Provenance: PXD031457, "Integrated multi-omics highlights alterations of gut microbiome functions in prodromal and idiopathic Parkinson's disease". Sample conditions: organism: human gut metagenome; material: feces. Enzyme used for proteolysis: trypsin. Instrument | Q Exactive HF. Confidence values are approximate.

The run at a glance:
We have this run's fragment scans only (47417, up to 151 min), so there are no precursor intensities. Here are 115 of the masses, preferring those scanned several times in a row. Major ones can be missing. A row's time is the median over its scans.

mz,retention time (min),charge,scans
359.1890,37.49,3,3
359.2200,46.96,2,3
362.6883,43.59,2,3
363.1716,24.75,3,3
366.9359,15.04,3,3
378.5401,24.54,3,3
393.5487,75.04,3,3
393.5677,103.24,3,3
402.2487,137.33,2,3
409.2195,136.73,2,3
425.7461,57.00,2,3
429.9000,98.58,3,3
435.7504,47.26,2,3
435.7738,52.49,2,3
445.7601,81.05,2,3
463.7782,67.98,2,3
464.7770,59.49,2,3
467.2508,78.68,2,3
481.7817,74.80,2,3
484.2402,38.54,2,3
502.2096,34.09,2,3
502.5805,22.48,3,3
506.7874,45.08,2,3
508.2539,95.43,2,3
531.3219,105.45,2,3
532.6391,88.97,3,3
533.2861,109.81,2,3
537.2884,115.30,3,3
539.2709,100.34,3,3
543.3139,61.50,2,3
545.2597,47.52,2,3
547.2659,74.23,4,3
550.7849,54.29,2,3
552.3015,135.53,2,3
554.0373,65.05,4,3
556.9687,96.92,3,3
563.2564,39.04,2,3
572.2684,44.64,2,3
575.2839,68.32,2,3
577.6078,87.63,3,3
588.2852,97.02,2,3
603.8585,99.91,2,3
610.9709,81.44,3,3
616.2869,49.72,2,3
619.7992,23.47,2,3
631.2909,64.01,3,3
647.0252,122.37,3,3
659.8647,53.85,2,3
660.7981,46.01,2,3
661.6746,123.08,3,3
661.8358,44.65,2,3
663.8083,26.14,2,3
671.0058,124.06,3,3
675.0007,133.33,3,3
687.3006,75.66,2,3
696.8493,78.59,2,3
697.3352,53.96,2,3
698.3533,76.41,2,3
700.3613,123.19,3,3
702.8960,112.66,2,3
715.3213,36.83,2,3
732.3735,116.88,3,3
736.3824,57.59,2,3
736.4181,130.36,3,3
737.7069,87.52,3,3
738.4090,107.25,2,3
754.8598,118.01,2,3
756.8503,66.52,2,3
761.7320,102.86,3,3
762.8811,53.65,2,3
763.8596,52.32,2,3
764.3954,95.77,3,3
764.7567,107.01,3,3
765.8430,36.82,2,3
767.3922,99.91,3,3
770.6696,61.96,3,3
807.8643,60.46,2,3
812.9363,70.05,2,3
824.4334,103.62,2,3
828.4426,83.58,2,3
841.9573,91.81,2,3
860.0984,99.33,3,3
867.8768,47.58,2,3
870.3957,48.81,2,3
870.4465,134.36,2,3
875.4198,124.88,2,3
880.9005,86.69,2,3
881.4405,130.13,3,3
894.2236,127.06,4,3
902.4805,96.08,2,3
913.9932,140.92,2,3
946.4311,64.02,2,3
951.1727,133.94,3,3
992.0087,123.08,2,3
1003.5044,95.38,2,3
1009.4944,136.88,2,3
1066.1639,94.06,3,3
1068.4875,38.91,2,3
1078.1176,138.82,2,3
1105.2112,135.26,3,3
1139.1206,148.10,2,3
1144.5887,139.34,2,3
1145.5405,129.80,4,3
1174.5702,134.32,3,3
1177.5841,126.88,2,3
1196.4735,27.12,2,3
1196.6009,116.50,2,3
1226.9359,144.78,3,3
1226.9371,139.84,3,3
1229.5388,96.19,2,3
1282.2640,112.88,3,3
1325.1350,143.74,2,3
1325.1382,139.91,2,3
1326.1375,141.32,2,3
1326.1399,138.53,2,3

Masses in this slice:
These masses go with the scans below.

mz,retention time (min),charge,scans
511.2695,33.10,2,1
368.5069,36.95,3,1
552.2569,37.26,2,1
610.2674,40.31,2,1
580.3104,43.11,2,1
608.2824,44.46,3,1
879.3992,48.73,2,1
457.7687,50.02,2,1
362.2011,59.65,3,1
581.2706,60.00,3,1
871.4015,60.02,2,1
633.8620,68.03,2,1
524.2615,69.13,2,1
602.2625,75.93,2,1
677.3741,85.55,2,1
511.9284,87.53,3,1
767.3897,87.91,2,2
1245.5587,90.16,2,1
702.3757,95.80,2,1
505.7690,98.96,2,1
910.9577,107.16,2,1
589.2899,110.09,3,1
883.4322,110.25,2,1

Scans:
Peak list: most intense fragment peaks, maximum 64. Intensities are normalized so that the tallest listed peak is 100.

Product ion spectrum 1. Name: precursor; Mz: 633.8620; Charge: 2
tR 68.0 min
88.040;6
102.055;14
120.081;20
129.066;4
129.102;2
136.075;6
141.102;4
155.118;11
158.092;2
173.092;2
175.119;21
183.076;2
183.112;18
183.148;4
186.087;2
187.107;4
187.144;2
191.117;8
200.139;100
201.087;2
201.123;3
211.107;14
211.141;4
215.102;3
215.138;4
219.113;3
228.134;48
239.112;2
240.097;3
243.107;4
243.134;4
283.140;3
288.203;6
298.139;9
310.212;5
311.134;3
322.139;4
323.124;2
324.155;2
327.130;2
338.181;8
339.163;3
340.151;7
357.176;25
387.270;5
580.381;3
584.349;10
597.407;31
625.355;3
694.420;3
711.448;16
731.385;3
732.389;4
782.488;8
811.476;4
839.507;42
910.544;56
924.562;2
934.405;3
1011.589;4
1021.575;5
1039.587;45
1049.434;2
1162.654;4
Likeliest peptide: NLEAGANPIVLR
Est. probability: 99%
Lower-ranked matches: none
Fragment assignments: 200.139 -> a_2, 910.544 -> y_9, 228.134 -> b_2, 1039.587 -> y_10, 839.507 -> y_8, 597.407 -> y_5, 357.176 -> b_3, 175.119 -> y_1, 711.448 -> y_6, 102.055 -> Imm-E, 211.107 -> b_2-NH3, 782.488 -> y_7, 340.151 -> b_3-NH3, 288.203 -> y_2, 1021.575 -> y_10-H2O, 387.270 -> y_3, 310.212 -> PIV internal, 183.148 -> PI-CO internal, 215.138 -> LE-CO internal, 243.134 -> LE internal, 211.141 -> PI internal, 243.107 -> GAN internal, 129.066 -> AG internal, 580.381 -> y_5-NH3, 339.163 -> b_3-H2O, 694.420 -> y_6-NH3, 283.140 -> ANP internal, 158.092 -> y_1-NH3, 183.076 -> EA-H2O internal, 186.087 -> AN internal, 201.087 -> EA internal, 173.092 -> EA-CO internal

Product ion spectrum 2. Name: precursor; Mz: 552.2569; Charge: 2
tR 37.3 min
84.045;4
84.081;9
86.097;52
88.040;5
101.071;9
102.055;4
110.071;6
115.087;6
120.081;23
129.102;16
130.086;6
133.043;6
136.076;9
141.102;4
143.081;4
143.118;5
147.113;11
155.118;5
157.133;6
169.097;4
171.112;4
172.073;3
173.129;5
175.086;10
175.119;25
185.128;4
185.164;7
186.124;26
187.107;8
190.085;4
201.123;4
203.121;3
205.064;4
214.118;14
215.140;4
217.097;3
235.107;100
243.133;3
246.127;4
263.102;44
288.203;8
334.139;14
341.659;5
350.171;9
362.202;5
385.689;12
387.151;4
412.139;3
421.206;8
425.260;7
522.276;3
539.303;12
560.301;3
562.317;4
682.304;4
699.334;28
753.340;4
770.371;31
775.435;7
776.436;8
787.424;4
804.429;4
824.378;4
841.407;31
Likeliest peptide: DFAAC[Carbamidomethyl]NHLR
Est. probability: 99%
Lower-ranked matches: none
Fragment assignments: 235.107 -> a_2, 86.097 -> Imm-L/I, 263.102 -> b_2, 770.371 -> y_6, 841.407 -> y_7, 699.334 -> y_5, 175.119 -> y_1, 120.081 -> Imm-F, 334.139 -> b_3, 539.303 -> y_4, 385.689 -> y_6^2+, 350.171 -> y_5^2+, 288.203 -> y_2, 421.206 -> y_7^2+, 425.260 -> y_3, 115.087 -> AA-CO internal, 133.043 -> Imm-C(cam), 110.071 -> Imm-H, 88.040 -> a_1, 341.659 -> y_5-NH3^2+, 143.081 -> AA internal, 824.378 -> y_7-NH3, 682.304 -> y_5-NH3, 753.340 -> y_6-NH3, 412.139 -> C[Carbamidomethyl]NH internal, 522.276 -> y_4-NH3

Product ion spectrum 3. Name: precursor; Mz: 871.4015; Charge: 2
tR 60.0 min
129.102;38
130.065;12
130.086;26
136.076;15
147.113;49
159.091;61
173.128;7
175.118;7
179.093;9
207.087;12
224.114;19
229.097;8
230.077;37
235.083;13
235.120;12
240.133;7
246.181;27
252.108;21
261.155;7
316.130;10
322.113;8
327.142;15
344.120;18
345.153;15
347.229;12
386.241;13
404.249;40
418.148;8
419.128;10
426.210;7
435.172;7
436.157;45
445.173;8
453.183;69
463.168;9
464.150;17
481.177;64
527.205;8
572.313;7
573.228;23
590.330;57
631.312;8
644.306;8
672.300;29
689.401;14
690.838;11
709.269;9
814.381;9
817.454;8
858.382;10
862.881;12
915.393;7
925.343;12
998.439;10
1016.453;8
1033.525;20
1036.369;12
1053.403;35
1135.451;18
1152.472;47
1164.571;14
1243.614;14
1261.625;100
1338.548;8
Likeliest peptide: NDNHPMSEQVWGTVK
Est. probability: 99%
Lower-ranked matches: none
Fragment assignments: 1261.625 -> y_11, 453.183 -> a_4, 481.177 -> b_4, 159.091 -> Imm-W, 590.330 -> y_5, 147.113 -> y_1, 1152.472 -> b_10, 404.249 -> y_4, 129.102 -> y_1-H2O, 230.077 -> b_2, 1053.403 -> b_9, 672.300 -> PMSEQV internal, 246.181 -> y_2, 130.086 -> y_1-NH3, 252.108 -> NH internal, 1033.525 -> y_9, 224.114 -> NH-CO internal, 1135.451 -> b_10-NH3, 344.120 -> b_3, 464.150 -> b_4-NH3, 345.153 -> WGT internal, 327.142 -> WGT-H2O internal, 1243.614 -> y_11-H2O, 689.401 -> y_6, 1164.571 -> y_10, 386.241 -> y_4-H2O, 235.120 -> HP internal, 347.229 -> y_3, 862.881 -> prec-NH3^2+, 1036.369 -> b_9-NH3, 925.343 -> b_8, 690.838 -> y_12-H2O^2+, 316.130 -> PMS internal, 709.269 -> b_6, 814.381 -> y_14^2+, 527.205 -> b_9^2+, 445.173 -> PMSE internal, 817.454 -> y_7, 1338.548 -> b_11, 631.312 -> y_11^2+, 572.313 -> y_5-H2O

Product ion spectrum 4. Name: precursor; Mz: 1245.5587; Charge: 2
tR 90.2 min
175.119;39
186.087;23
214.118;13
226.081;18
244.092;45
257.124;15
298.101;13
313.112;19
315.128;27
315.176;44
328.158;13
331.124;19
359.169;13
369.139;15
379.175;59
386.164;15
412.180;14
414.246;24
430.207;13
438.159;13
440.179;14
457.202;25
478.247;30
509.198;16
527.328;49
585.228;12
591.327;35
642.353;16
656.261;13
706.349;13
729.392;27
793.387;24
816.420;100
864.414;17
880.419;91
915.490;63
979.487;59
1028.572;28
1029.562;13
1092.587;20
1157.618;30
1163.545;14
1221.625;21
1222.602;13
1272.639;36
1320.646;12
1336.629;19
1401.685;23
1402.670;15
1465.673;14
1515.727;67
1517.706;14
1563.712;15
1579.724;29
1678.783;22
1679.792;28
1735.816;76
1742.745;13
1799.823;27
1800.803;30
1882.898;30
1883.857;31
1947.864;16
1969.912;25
Likeliest peptide: AAANESFGYNEDEIVSSDIVGM[Oxidation]R
Est. probability: 99%
Lower-ranked matches: none
Fragment assignments: 816.420 -> y_8-CH4SO, 880.419 -> y_8, 1735.816 -> y_16-CH4SO, 1515.727 -> y_14-CH4SO, 915.490 -> y_9-CH4SO, 979.487 -> y_9, 379.175 -> y_3, 527.328 -> y_5-CH4SO, 315.176 -> y_3-CH4SO, 175.119 -> y_1, 1272.639 -> y_12-CH4SO, 591.327 -> y_5, 478.247 -> y_4, 1157.618 -> y_11-CH4SO, 1579.724 -> y_14, 1679.792 -> y_15-CH4SO iso1, 1028.572 -> y_10-CH4SO, 1799.823 -> y_16, 315.128 -> ANE internal, 729.392 -> y_7-CH4SO, 457.202 -> b_5, 1969.912 -> y_18-CH4SO, 793.387 -> y_7, 414.246 -> y_4-CH4SO, 1401.685 -> y_13-CH4SO, 1678.783 -> y_15-CH4SO, 1221.625 -> y_11, 1092.587 -> y_10, 331.124 -> NES internal, 313.112 -> NES-H2O internal, 1336.629 -> y_12, 642.353 -> y_6-CH4SO, 386.164 -> AANE internal, 257.124 -> AAN internal, 440.179 -> b_5-NH3, 1465.673 -> y_13, 328.158 -> b_4, 214.118 -> b_3, 706.349 -> y_6

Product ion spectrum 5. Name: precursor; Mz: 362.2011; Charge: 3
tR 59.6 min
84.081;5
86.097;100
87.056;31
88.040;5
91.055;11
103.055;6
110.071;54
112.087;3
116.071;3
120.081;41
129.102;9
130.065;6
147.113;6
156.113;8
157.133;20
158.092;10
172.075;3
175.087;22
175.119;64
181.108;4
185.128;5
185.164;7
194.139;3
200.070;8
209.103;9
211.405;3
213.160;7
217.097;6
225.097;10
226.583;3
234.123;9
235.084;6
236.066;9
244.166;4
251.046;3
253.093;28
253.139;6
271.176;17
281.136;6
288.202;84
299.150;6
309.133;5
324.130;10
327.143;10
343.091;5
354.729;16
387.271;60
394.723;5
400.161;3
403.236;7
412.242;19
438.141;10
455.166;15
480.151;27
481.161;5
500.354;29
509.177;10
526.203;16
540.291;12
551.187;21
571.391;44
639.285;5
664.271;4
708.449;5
Likeliest peptide: NFDHALVLR
Est. probability: 99%
Lower-ranked matches: none
Fragment assignments: 86.097 -> Imm-L/I, 288.202 -> y_2, 175.119 -> y_1, 387.271 -> y_3, 110.071 -> Imm-H, 571.391 -> y_5, 120.081 -> Imm-F, 87.056 -> a_1, 500.354 -> y_4, 253.093 -> DH internal, 157.133 -> AL-CO internal, 412.242 -> y_7^2+, 271.176 -> y_2-NH3, 354.729 -> y_6^2+, 225.097 -> DH-CO internal, 158.092 -> y_1-NH3, 324.130 -> DHA internal, 234.123 -> a_2, 209.103 -> HA internal, 403.236 -> y_7-H2O^2+, 185.164 -> LV-CO internal, 213.160 -> LV internal, 185.128 -> AL internal, 708.449 -> y_6, 88.040 -> Imm-D, 181.108 -> HA-CO internal, 194.139 -> y_3^2+, 400.161 -> FDH internal, 112.087 -> Imm-R-NH3

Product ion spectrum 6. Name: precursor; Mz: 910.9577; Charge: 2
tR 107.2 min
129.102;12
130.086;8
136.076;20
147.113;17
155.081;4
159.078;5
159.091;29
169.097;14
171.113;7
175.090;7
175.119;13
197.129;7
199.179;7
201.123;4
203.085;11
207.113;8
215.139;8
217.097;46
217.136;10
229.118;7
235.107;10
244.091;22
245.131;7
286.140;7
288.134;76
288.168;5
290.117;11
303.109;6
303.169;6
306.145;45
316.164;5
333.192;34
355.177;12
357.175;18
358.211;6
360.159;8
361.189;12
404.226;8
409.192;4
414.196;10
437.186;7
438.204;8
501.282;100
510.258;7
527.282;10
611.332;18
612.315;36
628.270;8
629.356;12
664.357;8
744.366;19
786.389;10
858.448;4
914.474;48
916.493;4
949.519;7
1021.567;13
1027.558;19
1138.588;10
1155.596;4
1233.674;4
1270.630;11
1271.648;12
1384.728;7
Likeliest peptide: FSAMLDQLGIDQPAWK with an M+1 precursor
Est. probability: 99%
Lower-ranked matches: none
Fragment assignments: 501.282 -> y_4, 288.134 -> b_3-H2O, 914.474 -> y_8, 217.097 -> b_2-H2O, 306.145 -> b_3, 612.315 -> y_5-NH3, 333.192 -> y_2, 159.091 -> Imm-W, 244.091 -> DQ internal, 744.366 -> y_6, 1027.558 -> y_9, 357.175 -> LDQ internal, 147.113 -> y_1, 169.097 -> PA internal, 129.102 -> y_1-H2O, 355.177 -> PAW internal, 1270.630 -> y_11, 290.117 -> SAM internal, 203.085 -> AM internal, 1138.588 -> y_10-NH3, 217.136 -> ML-CO internal, 414.196 -> DQLG internal, 235.107 -> b_2, 404.226 -> y_3, 360.159 -> MLD internal, 130.086 -> y_1-NH3, 207.113 -> a_2, 437.186 -> b_4, 175.090 -> AM-CO internal, 286.140 -> GID internal, 229.118 -> LD internal, 171.113 -> LG internal, 245.131 -> ML internal, 159.078 -> SA internal, 316.164 -> y_2-NH3, 201.123 -> LD-CO internal, 409.192 -> a_4

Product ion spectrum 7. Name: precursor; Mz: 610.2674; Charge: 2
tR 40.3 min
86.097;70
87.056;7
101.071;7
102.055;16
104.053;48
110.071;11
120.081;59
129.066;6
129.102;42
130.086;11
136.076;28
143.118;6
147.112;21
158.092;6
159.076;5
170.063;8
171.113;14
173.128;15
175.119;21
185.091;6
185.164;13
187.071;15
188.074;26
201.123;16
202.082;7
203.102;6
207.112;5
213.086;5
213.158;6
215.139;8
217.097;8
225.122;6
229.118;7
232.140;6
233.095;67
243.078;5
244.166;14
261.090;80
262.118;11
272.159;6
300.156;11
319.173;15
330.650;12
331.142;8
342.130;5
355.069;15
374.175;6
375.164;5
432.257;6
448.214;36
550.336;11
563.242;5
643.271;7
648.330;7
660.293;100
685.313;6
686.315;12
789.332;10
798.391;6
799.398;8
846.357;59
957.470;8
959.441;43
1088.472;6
Likeliest peptide: MELGEPDESGR
Est. probability: 99%
Lower-ranked matches: none
Fragment assignments: 660.293 -> y_6, 261.090 -> b_2, 86.097 -> Imm-L/I, 233.095 -> a_2, 846.357 -> y_8, 104.053 -> Imm-M, 959.441 -> y_9, 448.214 -> y_4, 175.119 -> y_1, 102.055 -> Imm-E, 187.071 -> GE internal, 319.173 -> y_3, 171.113 -> LG internal, 330.650 -> y_6^2+, 300.156 -> ELG internal, 789.332 -> y_7, 643.271 -> y_6-NH3, 185.091 -> PD-CO internal, 143.118 -> LG-CO internal, 1088.472 -> y_10, 374.175 -> b_3, 232.140 -> y_2, 158.092 -> y_1-NH3, 563.242 -> y_5, 243.078 -> b_2-H2O, 342.130 -> EPD internal, 159.076 -> GE-CO internal, 213.086 -> PD internal

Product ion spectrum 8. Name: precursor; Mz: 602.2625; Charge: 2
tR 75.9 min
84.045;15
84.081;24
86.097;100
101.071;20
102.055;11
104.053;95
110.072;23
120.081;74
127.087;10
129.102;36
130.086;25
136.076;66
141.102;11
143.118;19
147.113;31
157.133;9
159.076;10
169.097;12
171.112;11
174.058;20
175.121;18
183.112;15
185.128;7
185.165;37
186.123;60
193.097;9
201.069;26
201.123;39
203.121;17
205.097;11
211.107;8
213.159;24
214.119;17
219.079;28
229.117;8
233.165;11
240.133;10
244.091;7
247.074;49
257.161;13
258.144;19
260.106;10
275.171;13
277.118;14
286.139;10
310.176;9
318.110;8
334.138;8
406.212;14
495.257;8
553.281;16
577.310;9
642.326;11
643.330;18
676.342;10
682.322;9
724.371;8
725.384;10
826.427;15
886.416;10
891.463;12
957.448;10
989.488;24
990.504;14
Likeliest peptide: MDAGFEFMQK
Est. probability: 99%
Lower-ranked matches: none
Fragment assignments: 104.053 -> Imm-M, 120.081 -> Imm-F, 247.074 -> b_2, 129.102 -> y_1-H2O, 147.113 -> y_1, 219.079 -> a_2, 130.086 -> y_1-NH3, 84.081 -> Imm-K-NH3, 101.071 -> Imm-Q, 258.144 -> y_2-NH3, 553.281 -> y_4, 84.045 -> Imm-E-H2O, 406.212 -> y_3, 275.171 -> y_2, 257.161 -> y_2-H2O, 102.055 -> Imm-E, 957.448 -> y_8, 886.416 -> y_7, 682.322 -> y_5, 334.138 -> GFE internal, 318.110 -> b_3, 244.091 -> DAG internal

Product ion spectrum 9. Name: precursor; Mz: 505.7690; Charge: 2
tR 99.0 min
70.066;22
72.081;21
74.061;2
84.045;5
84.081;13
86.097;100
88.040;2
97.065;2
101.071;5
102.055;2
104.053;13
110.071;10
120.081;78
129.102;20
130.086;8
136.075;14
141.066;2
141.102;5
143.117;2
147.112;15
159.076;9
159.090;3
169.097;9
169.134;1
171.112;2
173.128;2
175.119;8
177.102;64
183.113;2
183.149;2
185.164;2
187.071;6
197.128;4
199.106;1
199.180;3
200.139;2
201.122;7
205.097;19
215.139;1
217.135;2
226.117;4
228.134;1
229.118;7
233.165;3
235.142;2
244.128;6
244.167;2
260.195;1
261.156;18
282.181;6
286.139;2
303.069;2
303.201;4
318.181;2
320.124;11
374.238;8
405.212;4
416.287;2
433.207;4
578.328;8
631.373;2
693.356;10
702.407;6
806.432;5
Likeliest peptide: GFLDGFLNK
Est. probability: 99%
Lower-ranked matches: none
Fragment assignments: 86.097 -> Imm-L/I, 120.081 -> Imm-F, 177.102 -> a_2, 129.102 -> y_1-H2O, 205.097 -> b_2, 261.156 -> y_2, 147.112 -> y_1, 84.081 -> Imm-K-NH3, 320.124 -> DGF internal, 693.356 -> y_6, 130.086 -> y_1-NH3, 578.328 -> y_5, 374.238 -> y_3, 201.122 -> LD-CO internal, 229.118 -> LD internal, 244.128 -> y_2-NH3, 806.432 -> y_7, 405.212 -> a_4, 433.207 -> b_4, 200.139 -> LN-CO internal, 286.139 -> LDG internal, 318.181 -> b_3, 88.040 -> Imm-D, 228.134 -> LN internal

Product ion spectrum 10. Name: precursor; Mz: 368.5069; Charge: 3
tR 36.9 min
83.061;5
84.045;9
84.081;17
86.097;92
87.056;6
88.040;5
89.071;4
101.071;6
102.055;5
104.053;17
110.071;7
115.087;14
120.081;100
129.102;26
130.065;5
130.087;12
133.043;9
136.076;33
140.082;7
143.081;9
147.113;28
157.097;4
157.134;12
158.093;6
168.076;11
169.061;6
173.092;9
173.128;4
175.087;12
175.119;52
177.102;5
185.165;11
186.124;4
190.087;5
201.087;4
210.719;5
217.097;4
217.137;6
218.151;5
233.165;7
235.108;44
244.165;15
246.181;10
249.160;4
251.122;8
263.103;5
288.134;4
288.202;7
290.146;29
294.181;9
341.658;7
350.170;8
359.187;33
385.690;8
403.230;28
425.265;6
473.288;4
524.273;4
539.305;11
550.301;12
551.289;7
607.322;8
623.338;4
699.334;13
The same neutral mass as scan 2, in a different charge state and at about the same time. Shared peaks include scan 2's b_2, y_1, y_2, y_3, y_4, y_5, y_5^2+ and y_6^2+.
Likeliest peptide: DFAAC[Carbamidomethyl]NHLR
Est. probability: 99%
Lower-ranked matches: none
Fragment assignments: 120.081 -> Imm-F, 86.097 -> Imm-L/I, 175.119 -> y_1, 235.108 -> a_2, 115.087 -> AA-CO internal, 699.334 -> y_5, 539.305 -> y_4, 133.043 -> Imm-C(cam), 143.081 -> AA internal, 350.170 -> y_5^2+, 385.690 -> y_6^2+, 341.658 -> y_5-NH3^2+, 110.071 -> Imm-H, 288.202 -> y_2, 425.265 -> y_3, 87.056 -> Imm-N, 158.093 -> y_1-NH3, 88.040 -> a_1, 263.103 -> b_2

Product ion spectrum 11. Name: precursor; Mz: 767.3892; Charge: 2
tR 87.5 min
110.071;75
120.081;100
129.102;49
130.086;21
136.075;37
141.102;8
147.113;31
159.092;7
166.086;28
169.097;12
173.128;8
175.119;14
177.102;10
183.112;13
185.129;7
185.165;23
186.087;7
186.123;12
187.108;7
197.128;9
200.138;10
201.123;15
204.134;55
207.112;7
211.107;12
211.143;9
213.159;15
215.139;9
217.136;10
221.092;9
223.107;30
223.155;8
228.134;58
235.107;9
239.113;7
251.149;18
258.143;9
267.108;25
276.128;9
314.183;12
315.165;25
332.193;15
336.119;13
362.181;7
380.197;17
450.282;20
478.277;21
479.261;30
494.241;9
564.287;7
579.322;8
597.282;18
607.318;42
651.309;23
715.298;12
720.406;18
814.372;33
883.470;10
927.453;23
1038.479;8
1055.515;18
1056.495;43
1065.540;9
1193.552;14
Likeliest peptide: LNLHEIYGDFQGK
Est. probability: 99%
Lower-ranked matches: none
Fragment assignments: 120.081 -> Imm-F, 110.071 -> Imm-H, 228.134 -> b_2, 204.134 -> y_2, 129.102 -> y_1-H2O, 1056.495 -> y_9, 607.318 -> b_5, 136.075 -> Imm-Y, 814.372 -> y_7, 147.113 -> y_1, 479.261 -> y_4, 267.108 -> HE internal, 315.165 -> y_3-NH3, 927.453 -> y_8, 651.309 -> y_6, 478.277 -> b_4, 130.086 -> y_1-NH3, 450.282 -> a_4, 251.149 -> LH internal, 597.282 -> y_10^2+, 1055.515 -> b_9, 720.406 -> b_6, 332.193 -> y_3, 1193.552 -> y_10, 336.119 -> YGD internal, 211.107 -> b_2-NH3, 314.183 -> y_3-H2O, 186.123 -> y_2-H2O, 883.470 -> b_7, 200.138 -> a_2, 221.092 -> YG internal, 1038.479 -> b_9-NH3, 223.155 -> LH-CO internal, 579.322 -> a_5, 187.108 -> y_2-NH3, 239.113 -> HE-CO internal, 186.087 -> QG internal

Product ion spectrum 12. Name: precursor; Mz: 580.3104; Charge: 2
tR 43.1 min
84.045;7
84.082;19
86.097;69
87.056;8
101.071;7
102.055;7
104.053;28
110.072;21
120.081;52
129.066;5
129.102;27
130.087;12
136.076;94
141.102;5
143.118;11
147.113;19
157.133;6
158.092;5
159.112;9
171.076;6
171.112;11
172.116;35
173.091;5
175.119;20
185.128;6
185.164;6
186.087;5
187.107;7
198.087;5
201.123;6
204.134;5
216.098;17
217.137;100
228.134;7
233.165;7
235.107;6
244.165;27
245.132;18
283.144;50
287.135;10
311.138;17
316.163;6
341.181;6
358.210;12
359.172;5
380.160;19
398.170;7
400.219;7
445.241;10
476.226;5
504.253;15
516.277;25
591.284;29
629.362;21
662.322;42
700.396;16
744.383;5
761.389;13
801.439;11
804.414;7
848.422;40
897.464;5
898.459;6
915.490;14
Likeliest peptide: MINTAIASNPK
Est. probability: 99%
Lower-ranked matches: none
Fragment assignments: 217.137 -> a_2, 86.097 -> Imm-L/I, 104.053 -> Imm-M, 129.102 -> y_1-H2O, 244.165 -> y_2, 516.277 -> y_5, 629.362 -> y_6, 147.113 -> y_1, 84.082 -> Imm-K-NH3, 245.132 -> b_2, 700.396 -> y_7, 915.490 -> y_9, 130.087 -> y_1-NH3, 358.210 -> y_3, 801.439 -> y_8, 445.241 -> y_4, 287.135 -> NTA internal, 87.056 -> Imm-N, 400.219 -> INTA internal, 341.181 -> y_3-NH3, 359.172 -> b_3

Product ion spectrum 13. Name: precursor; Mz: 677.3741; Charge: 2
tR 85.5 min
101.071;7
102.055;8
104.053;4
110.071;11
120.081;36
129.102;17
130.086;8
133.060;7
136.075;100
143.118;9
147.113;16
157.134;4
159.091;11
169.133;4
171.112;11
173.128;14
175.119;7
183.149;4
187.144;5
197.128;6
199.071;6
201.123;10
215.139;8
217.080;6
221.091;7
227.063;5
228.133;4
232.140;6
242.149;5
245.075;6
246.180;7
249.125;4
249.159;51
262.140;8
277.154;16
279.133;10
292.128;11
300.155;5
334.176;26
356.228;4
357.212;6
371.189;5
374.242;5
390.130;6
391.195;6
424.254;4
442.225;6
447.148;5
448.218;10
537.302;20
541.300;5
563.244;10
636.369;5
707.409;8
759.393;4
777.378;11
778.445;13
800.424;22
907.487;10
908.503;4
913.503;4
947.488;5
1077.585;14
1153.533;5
Likeliest peptide: LYGLEAAVYQVK
Est. probability: 99%
Lower-ranked matches: none
Fragment assignments: 136.075 -> Imm-Y, 249.159 -> a_2, 334.176 -> b_3, 537.302 -> y_4, 129.102 -> y_1-H2O, 277.154 -> b_2, 147.113 -> y_1, 1077.585 -> y_10, 778.445 -> y_7, 171.112 -> GL internal, 292.128 -> YQ internal, 907.487 -> y_8, 143.118 -> GL-CO internal, 130.086 -> y_1-NH3, 707.409 -> y_6, 102.055 -> Imm-E, 246.180 -> y_2, 101.071 -> Imm-Q, 221.091 -> YG internal, 357.212 -> y_3-NH3, 391.195 -> VYQ internal, 371.189 -> GLEA internal, 636.369 -> y_5, 374.242 -> y_3, 242.149 -> AAV internal, 300.155 -> GLE internal, 228.133 -> QV internal, 356.228 -> y_3-H2O

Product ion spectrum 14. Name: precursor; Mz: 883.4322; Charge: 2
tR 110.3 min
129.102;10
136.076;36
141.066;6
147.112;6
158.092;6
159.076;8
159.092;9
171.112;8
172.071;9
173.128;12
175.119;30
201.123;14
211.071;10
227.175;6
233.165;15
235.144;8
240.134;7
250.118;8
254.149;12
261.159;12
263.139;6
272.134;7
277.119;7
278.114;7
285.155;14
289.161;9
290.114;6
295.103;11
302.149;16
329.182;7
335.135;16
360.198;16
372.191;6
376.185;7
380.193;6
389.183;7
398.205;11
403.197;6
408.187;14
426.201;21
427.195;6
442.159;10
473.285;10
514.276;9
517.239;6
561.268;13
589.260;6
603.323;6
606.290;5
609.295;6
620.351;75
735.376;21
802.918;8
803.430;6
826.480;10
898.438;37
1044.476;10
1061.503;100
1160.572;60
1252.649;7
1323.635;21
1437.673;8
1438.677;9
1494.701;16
Likeliest peptide: ASLGNYVYYDFLANR
Est. probability: 99%
Lower-ranked matches: none
Fragment assignments: 1061.503 -> y_8, 620.351 -> y_5, 1160.572 -> y_9, 898.438 -> y_7, 136.076 -> Imm-Y, 175.119 -> y_1, 426.201 -> b_5-NH3, 735.376 -> y_6, 1323.635 -> y_10, 1494.701 -> y_12, 360.198 -> y_3, 335.135 -> GNY internal, 233.165 -> FL-CO internal, 285.155 -> LGN internal, 201.123 -> SL internal, 173.128 -> SL-CO internal, 261.159 -> FL internal, 254.149 -> b_3-H2O, 473.285 -> y_4, 1044.476 -> y_8-NH3, 442.159 -> YYD internal, 289.161 -> y_2, 1438.677 -> y_11 iso1, 172.071 -> GN internal, 159.076 -> b_2, 171.112 -> LG internal, 250.118 -> NY-CO internal, 1437.673 -> y_11, 235.144 -> YV-CO internal, 272.134 -> y_2-NH3, 329.182 -> b_4, 376.185 -> DFL internal, 278.114 -> NY internal, 589.260 -> b_6-NH3, 263.139 -> YV internal, 141.066 -> b_2-H2O, 158.092 -> y_1-NH3, 603.323 -> y_5-NH3, 606.290 -> b_6

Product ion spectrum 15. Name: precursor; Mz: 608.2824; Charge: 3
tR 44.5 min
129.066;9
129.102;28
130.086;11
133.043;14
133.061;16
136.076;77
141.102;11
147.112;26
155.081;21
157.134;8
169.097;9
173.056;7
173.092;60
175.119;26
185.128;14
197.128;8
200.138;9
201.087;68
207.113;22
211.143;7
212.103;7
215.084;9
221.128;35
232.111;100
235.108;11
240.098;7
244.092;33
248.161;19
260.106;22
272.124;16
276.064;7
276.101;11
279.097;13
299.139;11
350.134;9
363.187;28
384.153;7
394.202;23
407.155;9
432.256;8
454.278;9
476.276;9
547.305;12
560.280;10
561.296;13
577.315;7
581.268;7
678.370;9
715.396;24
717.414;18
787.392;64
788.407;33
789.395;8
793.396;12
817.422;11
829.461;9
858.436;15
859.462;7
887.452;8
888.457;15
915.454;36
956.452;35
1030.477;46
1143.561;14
Likeliest peptide: no confident match

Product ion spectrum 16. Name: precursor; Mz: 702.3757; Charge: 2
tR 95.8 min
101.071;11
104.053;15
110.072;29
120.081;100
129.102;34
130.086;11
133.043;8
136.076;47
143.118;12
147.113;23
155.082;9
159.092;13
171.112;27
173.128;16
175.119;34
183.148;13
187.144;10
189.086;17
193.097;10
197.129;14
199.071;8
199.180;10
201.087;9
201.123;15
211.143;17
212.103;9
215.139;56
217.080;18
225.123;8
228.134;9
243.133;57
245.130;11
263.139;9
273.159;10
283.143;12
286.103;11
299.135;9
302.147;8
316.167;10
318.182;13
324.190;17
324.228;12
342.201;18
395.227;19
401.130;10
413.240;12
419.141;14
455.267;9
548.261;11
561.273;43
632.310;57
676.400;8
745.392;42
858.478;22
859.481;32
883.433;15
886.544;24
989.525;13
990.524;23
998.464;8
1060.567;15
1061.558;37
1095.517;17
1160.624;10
Likeliest peptide: not identified

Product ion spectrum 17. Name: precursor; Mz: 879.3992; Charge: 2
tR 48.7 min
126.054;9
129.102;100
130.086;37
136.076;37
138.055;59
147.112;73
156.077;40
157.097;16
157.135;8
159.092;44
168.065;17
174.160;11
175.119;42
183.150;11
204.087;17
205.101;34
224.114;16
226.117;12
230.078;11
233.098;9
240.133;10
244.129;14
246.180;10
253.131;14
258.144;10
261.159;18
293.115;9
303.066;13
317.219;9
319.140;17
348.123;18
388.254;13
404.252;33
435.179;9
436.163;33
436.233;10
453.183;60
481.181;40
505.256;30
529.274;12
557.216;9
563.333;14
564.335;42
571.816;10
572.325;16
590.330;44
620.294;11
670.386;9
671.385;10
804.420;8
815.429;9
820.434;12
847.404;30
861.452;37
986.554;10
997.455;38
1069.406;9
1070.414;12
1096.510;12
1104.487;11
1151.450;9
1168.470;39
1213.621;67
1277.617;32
Relative to scan 3, this peptide measures about 16.00 Da heavier. Shared peaks include that scan's b_2, b_4, y_1, y_2, y_4 and y_5. Moved by the same mass: that scan's b_9 to 1069.406, b_10 to 1168.470, y_11 to 1277.617.
Likeliest peptide: NDNHPM[Oxidation]SEQVWGTVK
Est. probability: 99%
Lower-ranked matches: none
Fragment assignments: 129.102 -> y_1-H2O, 147.112 -> y_1, 1213.621 -> y_11-CH4SO, 453.183 -> a_4, 159.092 -> Imm-W, 590.330 -> y_5, 481.181 -> b_4, 1168.470 -> b_10, 130.086 -> y_1-NH3, 404.252 -> y_4, 1277.617 -> y_11, 847.404 -> prec-CH4SO^2+, 572.325 -> y_5-H2O, 230.078 -> b_2, 671.385 -> y_6-H2O, 240.133 -> GTV-H2O internal, 246.180 -> y_2, 258.144 -> GTV internal, 1069.406 -> b_9, 1151.450 -> b_10-NH3

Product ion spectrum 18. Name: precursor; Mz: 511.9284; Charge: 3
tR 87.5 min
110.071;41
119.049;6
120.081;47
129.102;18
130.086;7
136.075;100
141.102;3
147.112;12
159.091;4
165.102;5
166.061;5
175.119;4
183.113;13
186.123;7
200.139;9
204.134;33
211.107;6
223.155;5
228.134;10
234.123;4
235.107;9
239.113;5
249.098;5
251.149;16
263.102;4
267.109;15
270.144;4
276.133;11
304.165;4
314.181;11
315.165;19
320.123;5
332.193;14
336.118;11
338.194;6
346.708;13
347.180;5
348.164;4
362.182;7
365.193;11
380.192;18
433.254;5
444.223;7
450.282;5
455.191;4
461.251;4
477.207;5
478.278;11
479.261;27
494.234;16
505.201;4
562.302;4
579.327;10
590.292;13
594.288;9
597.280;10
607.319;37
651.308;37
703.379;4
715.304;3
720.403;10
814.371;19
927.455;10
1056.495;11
Same neutral mass as scan 11, at another charge and at about the same time. Recurring here: that scan's y_2, y_3, y_4, y_6, y_7, y_8, y_9 and y_10^2+.
Likeliest peptide: LNLHEIYGDFQGK
Est. probability: 99%
Lower-ranked matches: none
Fragment assignments: 136.075 -> Imm-Y, 120.081 -> Imm-F, 110.071 -> Imm-H, 607.319 -> b_5, 651.308 -> y_6, 204.134 -> y_2, 479.261 -> y_4, 315.165 -> y_3-NH3, 814.371 -> y_7, 380.192 -> LHE internal, 129.102 -> y_1-H2O, 251.149 -> LH internal, 494.234 -> NLHE internal, 267.109 -> HE internal, 332.193 -> y_3, 590.292 -> b_5-NH3, 147.112 -> y_1, 365.193 -> NLH internal, 276.133 -> FQ internal, 336.118 -> YGD internal, 1056.495 -> y_9, 478.278 -> b_4, 314.181 -> y_3-H2O, 597.280 -> y_10^2+, 579.327 -> a_5, 228.134 -> b_2, 720.403 -> b_6, 927.455 -> y_8, 200.139 -> a_2, 235.107 -> DF-CO internal, 594.288 -> y_5, 186.123 -> y_2-H2O, 130.086 -> y_1-NH3, 362.182 -> LHE-H2O internal, 211.107 -> b_2-NH3, 239.113 -> HE-CO internal, 249.098 -> HE-H2O internal, 450.282 -> a_4, 223.155 -> LH-CO internal, 320.123 -> GDF internal, 263.102 -> DF internal, 461.251 -> b_4-NH3, 703.379 -> b_6-NH3, 304.165 -> b_5^2+

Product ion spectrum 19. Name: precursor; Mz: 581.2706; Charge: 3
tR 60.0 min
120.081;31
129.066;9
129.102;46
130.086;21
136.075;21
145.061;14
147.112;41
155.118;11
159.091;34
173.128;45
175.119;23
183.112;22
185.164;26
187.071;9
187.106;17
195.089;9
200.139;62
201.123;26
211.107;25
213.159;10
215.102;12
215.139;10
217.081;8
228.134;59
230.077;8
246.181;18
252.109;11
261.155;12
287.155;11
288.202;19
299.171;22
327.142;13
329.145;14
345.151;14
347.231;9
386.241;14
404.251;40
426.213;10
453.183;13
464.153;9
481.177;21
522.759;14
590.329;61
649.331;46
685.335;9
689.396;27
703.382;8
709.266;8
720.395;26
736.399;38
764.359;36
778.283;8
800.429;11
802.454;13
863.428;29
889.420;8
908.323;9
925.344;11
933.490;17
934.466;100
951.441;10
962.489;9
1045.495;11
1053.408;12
The same neutral mass as scan 3, at another charge and at about the same time. Shared peaks include that scan's b_8, b_9, y_1, y_2, y_3, y_4, y_5 and y_6.
Likeliest peptide: NDNHPMSEQVWGTVK
Est. probability: 99%
Lower-ranked matches: none
Fragment assignments: 590.329 -> y_5, 129.102 -> y_1-H2O, 147.112 -> y_1, 404.251 -> y_4, 159.091 -> Imm-W, 689.396 -> y_6, 130.086 -> y_1-NH3, 481.177 -> b_4, 246.181 -> y_2, 386.241 -> y_4-H2O, 453.183 -> a_4, 1053.408 -> b_9, 800.429 -> y_7-NH3, 287.155 -> y_5-NH3^2+, 925.344 -> b_8, 347.231 -> y_3, 464.153 -> b_4-NH3, 908.323 -> b_8-NH3, 230.077 -> b_2, 709.266 -> b_6
Probable co-eluting peptide: VQAVDMTELR/2 at m/z 581.30, with 175.119 -> y_1, 228.134 -> b_2, 288.202 -> y_2, 299.171 -> b_3, 649.331 -> y_5, 764.359 -> y_6, 863.428 -> y_7, 934.466 -> y_8

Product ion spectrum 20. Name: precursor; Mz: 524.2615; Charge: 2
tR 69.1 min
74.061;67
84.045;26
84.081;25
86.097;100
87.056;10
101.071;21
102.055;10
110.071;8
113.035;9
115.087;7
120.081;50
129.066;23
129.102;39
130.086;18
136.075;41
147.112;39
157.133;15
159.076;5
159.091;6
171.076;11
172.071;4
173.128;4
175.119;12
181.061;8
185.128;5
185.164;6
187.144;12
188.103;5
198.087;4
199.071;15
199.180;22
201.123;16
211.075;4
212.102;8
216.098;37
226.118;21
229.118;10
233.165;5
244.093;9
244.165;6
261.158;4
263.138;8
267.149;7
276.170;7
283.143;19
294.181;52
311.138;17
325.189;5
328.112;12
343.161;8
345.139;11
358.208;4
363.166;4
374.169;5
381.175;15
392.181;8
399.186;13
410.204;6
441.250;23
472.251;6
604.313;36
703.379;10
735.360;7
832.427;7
Likeliest peptide: TNEVYFFK
Est. probability: 99%
Lower-ranked matches: none
Fragment assignments: 74.061 -> a_1, 294.181 -> y_2, 120.081 -> Imm-F, 136.075 -> Imm-Y, 147.112 -> y_1, 129.102 -> y_1-H2O, 216.098 -> b_2, 604.313 -> y_4, 84.045 -> Imm-E-H2O, 84.081 -> Imm-K-NH3, 441.250 -> y_3, 283.143 -> YF-CO internal, 130.086 -> y_1-NH3, 311.138 -> YF internal, 201.123 -> EV-CO internal, 199.071 -> b_2-NH3, 328.112 -> b_3-NH3, 345.139 -> b_3, 229.118 -> EV internal, 703.379 -> y_5, 102.055 -> Imm-E, 87.056 -> Imm-N, 244.093 -> NE internal, 392.181 -> EVY internal, 263.138 -> VY internal, 343.161 -> NEV internal, 832.427 -> y_6, 276.170 -> y_2-H2O, 410.204 -> VYF internal, 188.103 -> a_2, 374.169 -> EVY-H2O internal, 198.087 -> b_2-H2O

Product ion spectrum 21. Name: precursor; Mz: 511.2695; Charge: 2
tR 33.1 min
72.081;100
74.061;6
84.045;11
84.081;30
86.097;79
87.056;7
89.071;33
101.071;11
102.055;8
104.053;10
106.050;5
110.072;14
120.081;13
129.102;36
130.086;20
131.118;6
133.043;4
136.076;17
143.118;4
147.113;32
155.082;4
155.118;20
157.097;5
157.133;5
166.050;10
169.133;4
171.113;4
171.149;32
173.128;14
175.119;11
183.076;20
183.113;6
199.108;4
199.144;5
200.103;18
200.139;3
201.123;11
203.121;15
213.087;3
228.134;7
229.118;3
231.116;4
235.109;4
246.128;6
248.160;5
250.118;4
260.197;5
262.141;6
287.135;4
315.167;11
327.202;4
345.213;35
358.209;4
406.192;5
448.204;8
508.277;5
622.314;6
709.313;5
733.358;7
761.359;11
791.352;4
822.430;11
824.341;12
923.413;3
Likeliest peptide: AQSINYPTK
Est. probability: 99%
Lower-ranked matches: none
Fragment assignments: 86.097 -> Imm-L/I, 129.102 -> y_1-H2O, 345.213 -> y_3, 147.113 -> y_1, 84.081 -> Imm-K-NH3, 130.086 -> y_1-NH3, 183.076 -> b_2-NH3, 200.103 -> b_2, 136.076 -> Imm-Y, 84.045 -> Imm-Q-NH3, 101.071 -> Imm-Q, 822.430 -> y_7, 315.167 -> SIN internal, 87.056 -> Imm-N, 246.128 -> y_4-NH3^2+, 74.061 -> Imm-T, 622.314 -> y_5, 508.277 -> y_4, 248.160 -> y_2, 287.135 -> b_3, 327.202 -> y_3-H2O
Probable co-eluting peptide: VVDFNGEDK/2 at m/z 511.74, with 199.144 -> b_2, 262.141 -> y_2, 448.204 -> y_4, 709.313 -> y_6, 824.341 -> y_7, 923.413 -> y_8

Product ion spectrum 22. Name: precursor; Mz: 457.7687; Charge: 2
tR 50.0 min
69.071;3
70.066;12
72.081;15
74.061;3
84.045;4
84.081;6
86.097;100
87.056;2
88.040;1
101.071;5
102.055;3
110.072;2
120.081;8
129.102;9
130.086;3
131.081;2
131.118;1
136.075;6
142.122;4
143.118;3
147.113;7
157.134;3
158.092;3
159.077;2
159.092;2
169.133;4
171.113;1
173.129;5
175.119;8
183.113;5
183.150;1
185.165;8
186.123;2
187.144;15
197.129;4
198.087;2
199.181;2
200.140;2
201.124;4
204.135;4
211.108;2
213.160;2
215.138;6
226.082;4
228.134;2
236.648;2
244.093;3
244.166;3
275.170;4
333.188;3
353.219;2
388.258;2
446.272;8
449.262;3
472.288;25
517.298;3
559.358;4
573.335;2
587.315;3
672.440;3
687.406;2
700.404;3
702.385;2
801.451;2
Likeliest peptide: ITIDPVTR
Est. probability: 75%
Lower-ranked matches: other (25%)
Fragment assignments: 86.097 -> Imm-L/I, 472.288 -> y_4, 72.081 -> Imm-V, 187.144 -> a_2, 70.066 -> Imm-P, 175.119 -> y_1, 215.138 -> b_2, 173.129 -> VT-CO internal, 183.113 -> VT-H2O internal, 197.129 -> b_2-H2O, 201.124 -> VT internal, 74.061 -> Imm-T, 587.315 -> y_5, 700.404 -> y_6, 158.092 -> y_1-NH3, 801.451 -> y_7, 228.134 -> y_4-NH3^2+, 236.648 -> y_4^2+, 88.040 -> Imm-D

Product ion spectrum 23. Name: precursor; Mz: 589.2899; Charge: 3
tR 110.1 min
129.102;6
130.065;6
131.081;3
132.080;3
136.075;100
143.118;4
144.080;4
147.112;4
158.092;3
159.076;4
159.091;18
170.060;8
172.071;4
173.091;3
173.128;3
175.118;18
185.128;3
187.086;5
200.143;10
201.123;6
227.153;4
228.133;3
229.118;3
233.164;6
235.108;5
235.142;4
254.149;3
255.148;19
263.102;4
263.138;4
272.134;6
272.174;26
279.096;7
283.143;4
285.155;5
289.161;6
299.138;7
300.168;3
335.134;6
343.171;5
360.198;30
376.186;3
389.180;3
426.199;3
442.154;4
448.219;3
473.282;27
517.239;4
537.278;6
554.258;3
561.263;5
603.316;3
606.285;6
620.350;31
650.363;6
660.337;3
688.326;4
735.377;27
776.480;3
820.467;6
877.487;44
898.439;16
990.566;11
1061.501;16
The same neutral mass as scan 14, at another charge and at about the same time. Shared peaks include scan 14's y_1, y_2, y_3, y_4, y_5, y_6, y_7 and y_8.
Likeliest peptide: ASLGNYVYYDFLANR
Est. probability: 99%
Lower-ranked matches: none
Fragment assignments: 136.075 -> Imm-Y, 620.350 -> y_5, 360.198 -> y_3, 735.377 -> y_6, 473.282 -> y_4, 175.118 -> y_1, 1061.501 -> y_8, 898.439 -> y_7, 279.096 -> YD internal, 335.134 -> GNY internal, 289.161 -> y_2, 201.123 -> SL internal, 272.134 -> y_2-NH3, 606.285 -> b_6, 343.171 -> y_3-NH3, 235.108 -> DF-CO internal, 285.155 -> LGN internal, 159.076 -> b_2, 235.142 -> YV-CO internal, 263.138 -> YV internal, 688.326 -> b_7-NH3, 263.102 -> DF internal, 172.071 -> GN internal, 254.149 -> b_3-H2O, 426.199 -> b_5-NH3, 185.128 -> LA internal, 158.092 -> y_1-NH3, 131.081 -> a_2, 448.219 -> LGNY internal, 173.128 -> SL-CO internal, 376.186 -> DFL internal

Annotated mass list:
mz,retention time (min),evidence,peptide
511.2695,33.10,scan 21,AQSINYPTK
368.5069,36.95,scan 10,DFAAC[Carbamidomethyl]NHLR
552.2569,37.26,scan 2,DFAAC[Carbamidomethyl]NHLR
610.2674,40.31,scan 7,MELGEPDESGR
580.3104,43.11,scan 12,MINTAIASNPK
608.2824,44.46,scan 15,unassigned
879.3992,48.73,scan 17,NDNHPM[Oxidation]SEQVWGTVK
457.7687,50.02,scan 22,ITIDPVTR (uncertain)
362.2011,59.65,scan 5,NFDHALVLR
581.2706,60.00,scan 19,NDNHPMSEQVWGTVK
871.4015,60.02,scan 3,NDNHPMSEQVWGTVK
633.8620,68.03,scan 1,NLEAGANPIVLR
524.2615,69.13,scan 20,TNEVYFFK
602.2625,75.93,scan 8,MDAGFEFMQK
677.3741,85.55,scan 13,LYGLEAAVYQVK
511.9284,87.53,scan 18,LNLHEIYGDFQGK
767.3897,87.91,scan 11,LNLHEIYGDFQGK
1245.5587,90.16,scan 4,AAANESFGYNEDEIVSSDIVGM[Oxidation]R
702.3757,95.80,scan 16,unassigned
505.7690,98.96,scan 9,GFLDGFLNK
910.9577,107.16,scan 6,FSAMLDQLGIDQPAWK with an M+1 precursor
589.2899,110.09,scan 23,ASLGNYVYYDFLANR
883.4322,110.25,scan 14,ASLGNYVYYDFLANR